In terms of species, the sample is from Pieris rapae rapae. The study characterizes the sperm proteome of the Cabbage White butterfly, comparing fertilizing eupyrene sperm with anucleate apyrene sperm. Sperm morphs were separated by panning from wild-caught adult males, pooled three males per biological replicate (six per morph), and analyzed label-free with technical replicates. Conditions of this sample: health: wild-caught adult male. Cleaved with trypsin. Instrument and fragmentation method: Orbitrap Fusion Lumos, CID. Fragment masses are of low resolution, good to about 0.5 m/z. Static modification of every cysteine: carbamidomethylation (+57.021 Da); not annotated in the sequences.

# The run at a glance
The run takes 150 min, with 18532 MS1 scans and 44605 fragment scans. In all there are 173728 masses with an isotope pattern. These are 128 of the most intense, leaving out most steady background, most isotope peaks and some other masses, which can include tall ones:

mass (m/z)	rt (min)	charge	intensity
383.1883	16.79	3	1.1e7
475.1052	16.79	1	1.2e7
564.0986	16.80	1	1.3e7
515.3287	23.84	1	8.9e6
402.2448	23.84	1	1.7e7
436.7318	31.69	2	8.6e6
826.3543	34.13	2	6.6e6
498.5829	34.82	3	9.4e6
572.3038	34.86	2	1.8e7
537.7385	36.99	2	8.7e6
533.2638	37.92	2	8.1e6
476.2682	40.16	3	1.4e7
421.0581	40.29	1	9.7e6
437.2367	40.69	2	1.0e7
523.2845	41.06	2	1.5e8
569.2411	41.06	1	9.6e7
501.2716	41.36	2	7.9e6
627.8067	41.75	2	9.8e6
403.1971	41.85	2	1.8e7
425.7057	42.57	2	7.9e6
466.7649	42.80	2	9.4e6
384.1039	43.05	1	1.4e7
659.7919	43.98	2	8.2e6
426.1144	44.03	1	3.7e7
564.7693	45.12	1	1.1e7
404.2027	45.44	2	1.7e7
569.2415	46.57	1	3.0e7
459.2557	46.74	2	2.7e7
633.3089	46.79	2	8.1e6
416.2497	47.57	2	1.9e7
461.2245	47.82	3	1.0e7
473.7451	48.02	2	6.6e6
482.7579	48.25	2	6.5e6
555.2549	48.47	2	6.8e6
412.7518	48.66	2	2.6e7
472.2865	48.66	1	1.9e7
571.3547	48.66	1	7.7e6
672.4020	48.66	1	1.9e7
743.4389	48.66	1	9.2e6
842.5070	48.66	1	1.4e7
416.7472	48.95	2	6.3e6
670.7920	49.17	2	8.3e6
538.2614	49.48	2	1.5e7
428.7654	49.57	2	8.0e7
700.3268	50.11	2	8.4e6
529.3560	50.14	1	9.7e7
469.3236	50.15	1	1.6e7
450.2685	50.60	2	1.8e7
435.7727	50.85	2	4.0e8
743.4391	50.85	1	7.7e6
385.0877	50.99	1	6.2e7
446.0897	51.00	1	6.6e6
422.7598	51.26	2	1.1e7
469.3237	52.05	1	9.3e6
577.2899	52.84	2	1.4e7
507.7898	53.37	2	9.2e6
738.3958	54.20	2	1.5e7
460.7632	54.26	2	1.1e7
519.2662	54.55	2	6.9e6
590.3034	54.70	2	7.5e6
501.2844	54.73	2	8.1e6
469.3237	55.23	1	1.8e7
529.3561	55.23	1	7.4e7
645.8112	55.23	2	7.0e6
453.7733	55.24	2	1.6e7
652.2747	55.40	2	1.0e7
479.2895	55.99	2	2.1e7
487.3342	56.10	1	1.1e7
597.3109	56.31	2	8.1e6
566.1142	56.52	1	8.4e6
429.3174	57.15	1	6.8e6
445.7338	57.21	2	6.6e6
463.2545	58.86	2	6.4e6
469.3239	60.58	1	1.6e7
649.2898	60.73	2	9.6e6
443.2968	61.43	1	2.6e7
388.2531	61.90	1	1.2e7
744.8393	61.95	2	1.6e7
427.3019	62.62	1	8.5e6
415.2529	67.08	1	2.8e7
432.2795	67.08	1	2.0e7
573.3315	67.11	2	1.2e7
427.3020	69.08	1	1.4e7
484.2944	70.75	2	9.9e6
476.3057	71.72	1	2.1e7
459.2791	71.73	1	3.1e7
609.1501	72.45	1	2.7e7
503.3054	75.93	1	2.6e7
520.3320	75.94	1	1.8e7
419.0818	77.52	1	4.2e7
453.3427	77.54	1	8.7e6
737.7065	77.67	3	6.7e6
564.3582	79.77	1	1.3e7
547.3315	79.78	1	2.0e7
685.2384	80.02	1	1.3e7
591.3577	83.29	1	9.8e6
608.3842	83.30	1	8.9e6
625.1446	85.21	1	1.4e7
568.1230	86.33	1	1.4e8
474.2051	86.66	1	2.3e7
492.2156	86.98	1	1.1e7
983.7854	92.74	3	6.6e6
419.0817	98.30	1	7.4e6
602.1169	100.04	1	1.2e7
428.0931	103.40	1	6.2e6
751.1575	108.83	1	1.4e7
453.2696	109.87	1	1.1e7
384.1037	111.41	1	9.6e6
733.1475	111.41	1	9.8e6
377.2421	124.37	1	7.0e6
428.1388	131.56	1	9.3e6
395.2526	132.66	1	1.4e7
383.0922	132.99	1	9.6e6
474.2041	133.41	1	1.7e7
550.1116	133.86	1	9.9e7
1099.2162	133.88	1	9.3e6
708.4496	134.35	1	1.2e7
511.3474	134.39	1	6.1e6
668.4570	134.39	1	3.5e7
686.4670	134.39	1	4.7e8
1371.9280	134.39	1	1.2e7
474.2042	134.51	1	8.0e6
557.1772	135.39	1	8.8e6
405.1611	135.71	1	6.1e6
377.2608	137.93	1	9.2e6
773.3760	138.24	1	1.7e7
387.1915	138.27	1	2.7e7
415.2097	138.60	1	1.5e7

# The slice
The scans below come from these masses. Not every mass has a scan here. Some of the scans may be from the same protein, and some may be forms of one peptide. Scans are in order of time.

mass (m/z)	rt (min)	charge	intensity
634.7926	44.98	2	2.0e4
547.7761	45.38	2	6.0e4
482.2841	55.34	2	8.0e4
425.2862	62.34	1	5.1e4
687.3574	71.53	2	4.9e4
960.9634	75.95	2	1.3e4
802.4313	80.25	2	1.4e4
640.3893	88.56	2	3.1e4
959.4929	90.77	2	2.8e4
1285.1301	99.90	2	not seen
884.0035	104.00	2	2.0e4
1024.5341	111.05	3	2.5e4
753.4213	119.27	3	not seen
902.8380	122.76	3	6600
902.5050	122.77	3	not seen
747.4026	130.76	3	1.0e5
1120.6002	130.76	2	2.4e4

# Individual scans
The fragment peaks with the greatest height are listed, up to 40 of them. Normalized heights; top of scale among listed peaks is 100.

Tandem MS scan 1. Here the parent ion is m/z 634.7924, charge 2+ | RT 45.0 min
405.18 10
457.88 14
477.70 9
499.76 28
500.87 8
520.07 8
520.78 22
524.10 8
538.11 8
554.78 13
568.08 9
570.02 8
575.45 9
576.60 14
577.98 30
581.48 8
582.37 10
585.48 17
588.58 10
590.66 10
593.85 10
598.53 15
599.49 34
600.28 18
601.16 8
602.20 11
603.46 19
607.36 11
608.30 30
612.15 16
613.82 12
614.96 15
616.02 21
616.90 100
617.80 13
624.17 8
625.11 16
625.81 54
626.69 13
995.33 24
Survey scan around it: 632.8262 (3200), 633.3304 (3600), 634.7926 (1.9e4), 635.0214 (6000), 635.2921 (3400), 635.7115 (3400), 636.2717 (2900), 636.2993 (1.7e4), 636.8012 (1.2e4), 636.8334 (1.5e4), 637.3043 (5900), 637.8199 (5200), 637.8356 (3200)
Call: ICNMVM[+15.9949]VTER 0.80 or ICNM[+15.9949]VMVTER 0.10
Localization is not certain.
Source protein: Succinate--CoA ligase [ADP-forming] subunit beta, mitochondrial (PIBRA_LOCUS7409, A0A9P0TE86, Pieris brassicae)
Fragment matches for the first candidate:
ion	m/z
y3	405.18
prec-H2O++	625.81
y8	995.33

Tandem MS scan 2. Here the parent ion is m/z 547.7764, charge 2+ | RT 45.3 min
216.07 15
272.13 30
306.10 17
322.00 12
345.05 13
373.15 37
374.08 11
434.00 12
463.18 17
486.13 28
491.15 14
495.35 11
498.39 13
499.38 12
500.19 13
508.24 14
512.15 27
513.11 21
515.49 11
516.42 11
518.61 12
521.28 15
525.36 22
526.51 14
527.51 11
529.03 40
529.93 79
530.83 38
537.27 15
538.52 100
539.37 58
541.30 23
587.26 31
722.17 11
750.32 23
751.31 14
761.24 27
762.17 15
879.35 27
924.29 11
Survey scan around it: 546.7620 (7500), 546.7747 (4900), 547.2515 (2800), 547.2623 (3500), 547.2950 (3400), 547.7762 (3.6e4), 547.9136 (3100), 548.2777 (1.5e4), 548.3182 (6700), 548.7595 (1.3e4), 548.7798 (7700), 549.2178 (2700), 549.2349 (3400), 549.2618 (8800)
Call: TNEYTLTPR 0.99
Source protein: Tektin (PIBRA_LOCUS6407, A0A9P0TDY3, Pieris brassicae)
Fragment matches:
ion	m/z
b2	216.07
y2	272.13
b3	345.05
y3	373.15
y3 isotope	374.08
y4	486.13
b4-NH3	491.15
b4	508.24
prec-H2O++	538.52
y5	587.26
b6	722.17
y6	750.32
y6 isotope	751.31
y7	879.35

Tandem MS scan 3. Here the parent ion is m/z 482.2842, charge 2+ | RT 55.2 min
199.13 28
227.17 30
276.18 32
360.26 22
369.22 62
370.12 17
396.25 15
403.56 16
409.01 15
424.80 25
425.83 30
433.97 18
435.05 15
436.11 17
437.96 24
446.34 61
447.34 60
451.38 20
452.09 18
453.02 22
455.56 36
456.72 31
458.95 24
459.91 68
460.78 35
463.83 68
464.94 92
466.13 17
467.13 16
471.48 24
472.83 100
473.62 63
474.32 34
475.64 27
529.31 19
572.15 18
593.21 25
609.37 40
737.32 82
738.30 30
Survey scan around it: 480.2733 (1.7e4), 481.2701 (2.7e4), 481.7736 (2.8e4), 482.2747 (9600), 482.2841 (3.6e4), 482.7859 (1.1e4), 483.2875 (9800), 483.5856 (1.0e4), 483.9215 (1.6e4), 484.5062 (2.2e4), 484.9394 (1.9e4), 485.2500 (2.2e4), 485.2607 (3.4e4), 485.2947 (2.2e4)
Call: KFLDALTR 0.90
Source protein: DNA helicase MCM8 (PIBRA_LOCUS7756, A0A9P0XDV1, Pieris brassicae)
Fragment matches:
ion	m/z
y2 or b2	276.18

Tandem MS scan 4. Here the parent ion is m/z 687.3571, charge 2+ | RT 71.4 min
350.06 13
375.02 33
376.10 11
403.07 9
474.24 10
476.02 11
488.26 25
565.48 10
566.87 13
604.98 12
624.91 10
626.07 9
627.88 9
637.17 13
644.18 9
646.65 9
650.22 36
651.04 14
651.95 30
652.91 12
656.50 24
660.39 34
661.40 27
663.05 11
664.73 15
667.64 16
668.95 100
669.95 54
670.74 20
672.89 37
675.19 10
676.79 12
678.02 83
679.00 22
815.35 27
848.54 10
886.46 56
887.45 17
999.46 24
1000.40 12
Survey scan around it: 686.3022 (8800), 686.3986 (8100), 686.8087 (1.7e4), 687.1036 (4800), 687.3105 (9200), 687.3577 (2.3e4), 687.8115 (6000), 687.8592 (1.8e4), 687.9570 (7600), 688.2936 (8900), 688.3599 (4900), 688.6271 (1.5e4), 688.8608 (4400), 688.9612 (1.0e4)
Call: CDVIAEGIINAAK 0.90
Source protein: Succinate--CoA ligase [ADP-forming] subunit beta, mitochondrial (PIBRA_LOCUS7409, A0A9P0TE86, Pieris brassicae)
Fragment matches:
ion	m/z
b3	375.02
b3 isotope	376.10
y4	403.07
b4	488.26
prec-H2O++	678.02
y8	815.35
y9	886.46
y9 isotope	887.45
y10	999.46
y10 isotope	1000.40

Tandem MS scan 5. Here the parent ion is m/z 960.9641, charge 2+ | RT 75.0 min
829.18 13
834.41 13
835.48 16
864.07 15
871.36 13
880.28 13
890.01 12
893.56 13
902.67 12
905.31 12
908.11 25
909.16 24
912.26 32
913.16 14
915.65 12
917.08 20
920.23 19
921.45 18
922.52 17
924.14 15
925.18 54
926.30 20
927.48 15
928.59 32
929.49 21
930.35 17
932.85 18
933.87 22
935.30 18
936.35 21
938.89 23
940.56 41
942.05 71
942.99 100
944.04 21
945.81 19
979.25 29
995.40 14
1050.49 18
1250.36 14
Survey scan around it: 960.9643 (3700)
Call: TNAALAETVAATEELCEK 0.60
Source protein: Tektin (PIBRA_LOCUS6407, A0A9P0TDY3, Pieris brassicae), if the peptide is right
Fragment matches:
ion	m/z
b9	871.36
y7	908.11
y8	979.25
b11-H2O	995.40
y9	1050.49
y11	1250.36

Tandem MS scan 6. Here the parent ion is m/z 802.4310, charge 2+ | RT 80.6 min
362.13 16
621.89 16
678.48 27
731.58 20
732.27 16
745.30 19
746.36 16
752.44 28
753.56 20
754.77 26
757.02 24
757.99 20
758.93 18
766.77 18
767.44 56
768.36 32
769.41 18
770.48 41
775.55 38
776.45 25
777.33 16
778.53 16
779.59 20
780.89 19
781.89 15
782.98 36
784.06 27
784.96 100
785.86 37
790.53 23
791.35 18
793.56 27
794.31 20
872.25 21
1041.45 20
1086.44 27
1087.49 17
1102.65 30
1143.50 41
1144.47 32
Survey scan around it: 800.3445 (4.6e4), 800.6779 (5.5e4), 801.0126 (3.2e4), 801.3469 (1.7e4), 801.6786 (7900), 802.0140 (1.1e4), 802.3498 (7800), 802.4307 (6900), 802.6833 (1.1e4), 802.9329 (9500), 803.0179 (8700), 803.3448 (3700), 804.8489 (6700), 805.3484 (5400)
Call: TFLVGPDVGETIEVK 0.90
Source protein: pyruvate carboxylase (PIBRA_LOCUS8211, A0A9P0XEF4, Pieris brassicae)
Fragment matches:
ion	m/z
b3	362.13
y12++	621.89
y13++	678.48
y7	775.55
prec-H2O++	793.56
y10	1086.44
y10 isotope	1087.49
y11	1143.50
y11 isotope	1144.47

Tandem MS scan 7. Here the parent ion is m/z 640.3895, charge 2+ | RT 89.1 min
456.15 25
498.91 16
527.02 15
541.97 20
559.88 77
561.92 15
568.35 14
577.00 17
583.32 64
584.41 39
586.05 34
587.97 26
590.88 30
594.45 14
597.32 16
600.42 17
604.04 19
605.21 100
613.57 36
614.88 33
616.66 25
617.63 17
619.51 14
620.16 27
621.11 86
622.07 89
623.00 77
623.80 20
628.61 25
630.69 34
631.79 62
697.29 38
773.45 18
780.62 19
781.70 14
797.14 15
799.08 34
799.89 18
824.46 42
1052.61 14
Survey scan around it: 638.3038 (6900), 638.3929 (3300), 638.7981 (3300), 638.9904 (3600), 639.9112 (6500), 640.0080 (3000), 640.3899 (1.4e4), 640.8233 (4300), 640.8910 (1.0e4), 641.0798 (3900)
Call: NLDIQIPVIVR 0.90
Source protein: Succinate--CoA ligase [ADP-forming] subunit beta, mitochondrial (PIBRA_LOCUS7409, A0A9P0TE86, Pieris brassicae)
Fragment matches:
ion	m/z
b4	456.15
y9++	527.02
y5	583.32
b6	697.29
y7	824.46
y9	1052.61

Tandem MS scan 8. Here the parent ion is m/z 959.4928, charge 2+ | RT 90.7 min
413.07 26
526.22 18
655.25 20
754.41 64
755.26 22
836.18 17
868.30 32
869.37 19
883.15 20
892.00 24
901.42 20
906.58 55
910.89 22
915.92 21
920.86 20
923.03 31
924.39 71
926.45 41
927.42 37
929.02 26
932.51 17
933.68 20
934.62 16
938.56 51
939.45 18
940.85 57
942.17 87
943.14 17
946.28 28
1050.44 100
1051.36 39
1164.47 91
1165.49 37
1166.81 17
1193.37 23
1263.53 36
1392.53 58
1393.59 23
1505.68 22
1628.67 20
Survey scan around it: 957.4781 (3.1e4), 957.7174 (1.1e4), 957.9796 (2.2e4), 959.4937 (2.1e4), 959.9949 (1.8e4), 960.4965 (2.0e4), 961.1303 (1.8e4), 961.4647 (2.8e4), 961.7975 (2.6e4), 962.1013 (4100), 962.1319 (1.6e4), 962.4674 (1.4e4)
Call: DALLIEVNPYAEDAISGK 0.90
Source protein: Succinate--CoA ligase [ADP-forming] subunit beta, mitochondrial (PIBRA_LOCUS7409, A0A9P0TE86, Pieris brassicae)
Fragment matches:
ion	m/z
b4	413.07
b5	526.22
b6	655.25
b7	754.41
b7 isotope	755.26
b8	868.30
b8 isotope	869.37
y10	1050.44
y10 isotope	1051.36
y11	1164.47
y11 isotope	1165.49
y12	1263.53
y13	1392.53
y13 isotope	1393.59
y14	1505.68

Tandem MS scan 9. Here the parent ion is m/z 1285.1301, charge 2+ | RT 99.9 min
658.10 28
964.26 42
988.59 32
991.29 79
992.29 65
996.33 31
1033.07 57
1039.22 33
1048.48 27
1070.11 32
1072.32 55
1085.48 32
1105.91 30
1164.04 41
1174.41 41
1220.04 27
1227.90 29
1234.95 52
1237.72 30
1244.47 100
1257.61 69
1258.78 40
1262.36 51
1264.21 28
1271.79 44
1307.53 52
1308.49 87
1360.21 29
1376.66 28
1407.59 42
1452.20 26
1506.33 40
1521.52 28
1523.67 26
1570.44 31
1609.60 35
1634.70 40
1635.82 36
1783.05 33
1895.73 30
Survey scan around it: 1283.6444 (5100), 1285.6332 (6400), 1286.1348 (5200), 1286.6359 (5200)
Call: LYGGDPANFLDVGGGATAQAVTEAFK 0.60
Source protein: Succinate--CoA ligase [ADP-forming] subunit beta, mitochondrial (PIBRA_LOCUS7409, A0A9P0TE86, Pieris brassicae), if the peptide is right
Fragment matches:
ion	m/z
y9	964.26
b10	1048.48
y25-H2O++ or y25-NH3++	1220.04
b12-H2O	1244.47
b12	1262.36
y14	1307.53
b14	1376.66
y16	1521.52
y17	1634.70
y17 isotope	1635.82
y19	1895.73

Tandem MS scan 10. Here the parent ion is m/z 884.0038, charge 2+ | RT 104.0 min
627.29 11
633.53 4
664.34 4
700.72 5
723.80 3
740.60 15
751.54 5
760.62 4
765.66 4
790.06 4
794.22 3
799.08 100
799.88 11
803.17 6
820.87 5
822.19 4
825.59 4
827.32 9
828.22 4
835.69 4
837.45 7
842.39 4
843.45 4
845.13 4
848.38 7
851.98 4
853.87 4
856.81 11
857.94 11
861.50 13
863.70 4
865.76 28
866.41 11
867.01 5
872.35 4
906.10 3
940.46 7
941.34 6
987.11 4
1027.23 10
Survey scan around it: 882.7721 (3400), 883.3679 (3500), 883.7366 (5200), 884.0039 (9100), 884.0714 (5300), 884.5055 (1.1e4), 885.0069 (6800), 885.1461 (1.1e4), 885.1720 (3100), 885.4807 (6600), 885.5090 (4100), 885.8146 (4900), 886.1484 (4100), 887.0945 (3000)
Call: GLPPVEAYLSIPEIIR 0.90
Source protein: pyruvate carboxylase (PIBRA_LOCUS8211, A0A9P0XEF4, Pieris brassicae)
Fragment matches:
ion	m/z
y5	627.29
b7	664.34
y14++	799.08
b8 or y7	827.32

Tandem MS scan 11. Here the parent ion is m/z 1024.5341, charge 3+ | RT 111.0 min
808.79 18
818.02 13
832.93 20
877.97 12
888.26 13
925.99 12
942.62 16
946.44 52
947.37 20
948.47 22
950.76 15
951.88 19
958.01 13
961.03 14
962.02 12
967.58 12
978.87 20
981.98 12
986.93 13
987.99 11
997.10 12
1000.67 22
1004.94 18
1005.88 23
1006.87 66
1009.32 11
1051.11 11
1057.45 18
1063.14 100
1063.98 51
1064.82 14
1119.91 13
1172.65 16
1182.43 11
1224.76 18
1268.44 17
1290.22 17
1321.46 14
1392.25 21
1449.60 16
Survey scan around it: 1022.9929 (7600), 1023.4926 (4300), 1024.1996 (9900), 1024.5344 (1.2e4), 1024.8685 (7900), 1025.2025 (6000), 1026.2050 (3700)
Call: AYADALEVIPSTLAENAGLNPIETVTELR at M+1 0.55
Source protein: T-complex protein 1 subunit delta (PIBRA_LOCUS13395, A0A9P0XKK0, Pieris brassicae), if the peptide is right
Fragment matches:
ion	m/z
b9	946.44
b9 isotope	947.37
b19++	950.76
y9	1057.45
y20++	1063.14
y21++	1119.91
y24++	1290.22
b27++	1392.25

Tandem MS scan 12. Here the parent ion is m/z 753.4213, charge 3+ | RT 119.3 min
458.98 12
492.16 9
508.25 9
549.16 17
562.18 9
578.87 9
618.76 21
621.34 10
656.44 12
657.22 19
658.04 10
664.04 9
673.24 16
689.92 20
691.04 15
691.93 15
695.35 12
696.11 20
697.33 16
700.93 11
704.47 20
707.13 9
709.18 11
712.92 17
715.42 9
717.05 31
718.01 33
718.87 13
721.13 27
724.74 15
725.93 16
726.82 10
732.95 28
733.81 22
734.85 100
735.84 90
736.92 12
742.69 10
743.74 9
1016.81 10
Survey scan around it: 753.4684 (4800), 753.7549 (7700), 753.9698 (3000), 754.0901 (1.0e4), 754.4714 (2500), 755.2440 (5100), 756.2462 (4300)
Call: IILSDPNVSAILVNIFGGIM[+15.9949]R 0.60
Source protein: Succinate--CoA ligase [ADP-forming] subunit beta, mitochondrial (PIBRA_LOCUS7409, A0A9P0TE86, Pieris brassicae), if the peptide is right
Fragment matches:
ion	m/z
y4	492.16
y5	549.16
b6-H2O	621.34
y19++	1016.81

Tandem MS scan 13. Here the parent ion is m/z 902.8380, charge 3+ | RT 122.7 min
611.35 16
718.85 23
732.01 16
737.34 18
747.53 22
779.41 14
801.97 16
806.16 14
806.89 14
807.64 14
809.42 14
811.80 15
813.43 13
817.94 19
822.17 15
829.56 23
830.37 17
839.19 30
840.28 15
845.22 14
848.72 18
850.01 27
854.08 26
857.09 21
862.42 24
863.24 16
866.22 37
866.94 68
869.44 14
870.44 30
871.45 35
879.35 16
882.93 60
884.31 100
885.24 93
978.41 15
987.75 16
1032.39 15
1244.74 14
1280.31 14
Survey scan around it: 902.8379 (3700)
Call: IVPRDDLDEAAQLVVQLSEIVALAK at M+1 0.55
Source protein: Succinate--CoA ligase [ADP-forming] subunit beta, mitochondrial (PIBRA_LOCUS7409, A0A9P0TE86, Pieris brassicae), if the peptide is right
Fragment matches:
ion	m/z
b13++	718.85
b7	809.42
y8-NH3	813.43
b15++	817.94
b23++	1244.74
b24++	1280.31

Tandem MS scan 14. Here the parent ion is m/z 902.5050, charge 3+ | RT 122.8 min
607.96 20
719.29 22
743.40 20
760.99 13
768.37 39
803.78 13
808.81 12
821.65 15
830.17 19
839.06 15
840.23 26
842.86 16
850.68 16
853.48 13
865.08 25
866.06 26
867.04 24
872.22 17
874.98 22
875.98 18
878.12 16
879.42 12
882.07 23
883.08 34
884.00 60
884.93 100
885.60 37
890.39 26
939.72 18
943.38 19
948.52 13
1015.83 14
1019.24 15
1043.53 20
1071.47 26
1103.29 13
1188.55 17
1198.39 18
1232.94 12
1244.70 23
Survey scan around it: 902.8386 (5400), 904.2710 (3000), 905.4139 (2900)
Call: IVPRDDLDEAAQLVVQLSEIVALAK 0.90
Source protein: Succinate--CoA ligase [ADP-forming] subunit beta, mitochondrial (PIBRA_LOCUS7409, A0A9P0TE86, Pieris brassicae)
Fragment matches:
ion	m/z
y7	743.40
b14++	768.37
y8	830.17
b16++	882.07
y9	943.38
y10	1071.47
b20++	1103.29
y22++	1198.39
b23++	1244.70

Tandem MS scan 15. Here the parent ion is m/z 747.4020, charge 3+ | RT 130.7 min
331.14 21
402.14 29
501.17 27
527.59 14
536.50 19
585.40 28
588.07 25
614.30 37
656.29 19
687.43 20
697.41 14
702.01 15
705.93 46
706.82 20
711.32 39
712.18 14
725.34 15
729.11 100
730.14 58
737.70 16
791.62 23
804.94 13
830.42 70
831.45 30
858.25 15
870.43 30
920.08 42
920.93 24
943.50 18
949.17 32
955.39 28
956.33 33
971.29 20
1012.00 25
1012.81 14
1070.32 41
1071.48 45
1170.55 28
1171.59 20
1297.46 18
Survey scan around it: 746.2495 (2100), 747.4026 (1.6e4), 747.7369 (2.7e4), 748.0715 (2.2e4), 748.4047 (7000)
Relative to scan 14, the neutral mass is about 465.31 Da lighter. Recurring here: that scan's y8, y9 and y10. Moved by the same mass, divided by the ion's charge: scan 14's b20++ to 870.43 (b16++ here), b23++ to 1012.00 (b19++ here).
Call: DDLDEAAQLVVQLSEIVALAK 0.99
Source protein: Succinate--CoA ligase [ADP-forming] subunit beta, mitochondrial (PIBRA_LOCUS7409, A0A9P0TE86, Pieris brassicae)
Fragment matches:
ion	m/z
y3	331.14
y4	402.14
y5	501.17
y10++	536.50
b11++	585.40
b5	588.07
y6	614.30
b13++	705.93
y7-H2O	725.34
y15++	791.62
b15-H2O++	804.94
y8	830.42
y8 isotope	831.45
b8	858.25
b16++	870.43
b17++	920.08
y9	943.50
y18++	949.17
b18++	955.39
b9	971.29
b19++	1012.00
b10	1070.32
y10	1071.48
y11	1170.55
y11 isotope	1171.59
b12	1297.46

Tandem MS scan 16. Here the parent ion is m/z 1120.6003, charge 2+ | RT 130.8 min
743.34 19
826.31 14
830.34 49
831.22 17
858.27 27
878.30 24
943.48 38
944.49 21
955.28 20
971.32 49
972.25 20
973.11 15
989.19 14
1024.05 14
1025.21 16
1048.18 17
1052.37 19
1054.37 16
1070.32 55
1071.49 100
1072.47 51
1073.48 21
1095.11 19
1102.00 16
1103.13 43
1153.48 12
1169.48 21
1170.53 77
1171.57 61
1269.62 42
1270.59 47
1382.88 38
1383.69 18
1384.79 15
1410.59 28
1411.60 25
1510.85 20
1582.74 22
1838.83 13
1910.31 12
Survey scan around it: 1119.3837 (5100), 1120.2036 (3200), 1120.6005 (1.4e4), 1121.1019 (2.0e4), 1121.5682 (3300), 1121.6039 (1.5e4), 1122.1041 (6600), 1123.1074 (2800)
Same neutral mass as scan 15, in a different charge state and at about the same time. The peaks in common include scan 15's b8, b9, b10, y8, y9, y10 and y11.
Call: DDLDEAAQLVVQLSEIVALAK 0.99
Source protein: Succinate--CoA ligase [ADP-forming] subunit beta, mitochondrial (PIBRA_LOCUS7409, A0A9P0TE86, Pieris brassicae)
Fragment matches:
ion	m/z
y7	743.34
y8	830.34
y8 isotope	831.22
b8	858.27
y9	943.48
y9 isotope	944.49
b9	971.32
b9 isotope	972.25
b10-H2O	1052.37
b10	1070.32
y10	1071.49
y10 isotope	1072.47
y11-NH3	1153.48
b11	1169.48
y11	1170.53
y11 isotope	1171.57
y12	1269.62
y13	1382.88
y13 isotope	1383.69
b13	1410.59
b13 isotope	1411.60
y14	1510.85
b17	1838.83

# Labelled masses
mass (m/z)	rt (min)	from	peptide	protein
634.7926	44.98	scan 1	ICNMVM[+15.9949]VTER (site uncertain)	Succinate--CoA ligase [ADP-forming] subunit beta, mitochondrial (A0A9P0TE86)
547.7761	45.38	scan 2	TNEYTLTPR	Tektin (A0A9P0TDY3)
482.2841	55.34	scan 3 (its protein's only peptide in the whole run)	KFLDALTR	DNA helicase MCM8 (A0A9P0XDV1) (rests on one peptide)
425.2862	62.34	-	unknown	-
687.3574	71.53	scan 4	CDVIAEGIINAAK	Succinate--CoA ligase [ADP-forming] subunit beta, mitochondrial (A0A9P0TE86)
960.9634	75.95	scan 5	TNAALAETVAATEELCEK (uncertain)	Tektin (A0A9P0TDY3), if the peptide is right
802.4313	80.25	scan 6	TFLVGPDVGETIEVK	pyruvate carboxylase (A0A9P0XEF4)
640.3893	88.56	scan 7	NLDIQIPVIVR	Succinate--CoA ligase [ADP-forming] subunit beta, mitochondrial (A0A9P0TE86)
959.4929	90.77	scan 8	DALLIEVNPYAEDAISGK	Succinate--CoA ligase [ADP-forming] subunit beta, mitochondrial (A0A9P0TE86)
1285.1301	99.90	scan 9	LYGGDPANFLDVGGGATAQAVTEAFK (uncertain)	Succinate--CoA ligase [ADP-forming] subunit beta, mitochondrial (A0A9P0TE86), if the peptide is right
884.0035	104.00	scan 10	GLPPVEAYLSIPEIIR	pyruvate carboxylase (A0A9P0XEF4)
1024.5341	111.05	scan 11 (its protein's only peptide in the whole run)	AYADALEVIPSTLAENAGLNPIETVTELR at M+1 (uncertain)	T-complex protein 1 subunit delta (A0A9P0XKK0), if the peptide is right (rests on one peptide)
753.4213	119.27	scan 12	IILSDPNVSAILVNIFGGIM[+15.9949]R (uncertain)	Succinate--CoA ligase [ADP-forming] subunit beta, mitochondrial (A0A9P0TE86), if the peptide is right
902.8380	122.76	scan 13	IVPRDDLDEAAQLVVQLSEIVALAK at M+1 (uncertain)	Succinate--CoA ligase [ADP-forming] subunit beta, mitochondrial (A0A9P0TE86), if the peptide is right
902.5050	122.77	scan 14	IVPRDDLDEAAQLVVQLSEIVALAK	Succinate--CoA ligase [ADP-forming] subunit beta, mitochondrial (A0A9P0TE86)
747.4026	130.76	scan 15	DDLDEAAQLVVQLSEIVALAK	Succinate--CoA ligase [ADP-forming] subunit beta, mitochondrial (A0A9P0TE86)
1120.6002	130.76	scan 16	DDLDEAAQLVVQLSEIVALAK	Succinate--CoA ligase [ADP-forming] subunit beta, mitochondrial (A0A9P0TE86)

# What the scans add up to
- Scans 1, 4, 7, 8, 14, 15 and 16: 6 peptides of Succinate--CoA ligase [ADP-forming] subunit beta, mitochondrial (PIBRA_LOCUS7409, A0A9P0TE86, Pieris brassicae). These scans cover residues 138-147, 237-254, 371-394 and 414-438 of its 453 residues. Scans 9, 12 and 13 may belong here too.
- Scans 6 and 10: 2 peptides of pyruvate carboxylase (PIBRA_LOCUS8211, A0A9P0XEF4, Pieris brassicae). These scans cover residues 92-107 and 1130-1144 of its 1273 residues.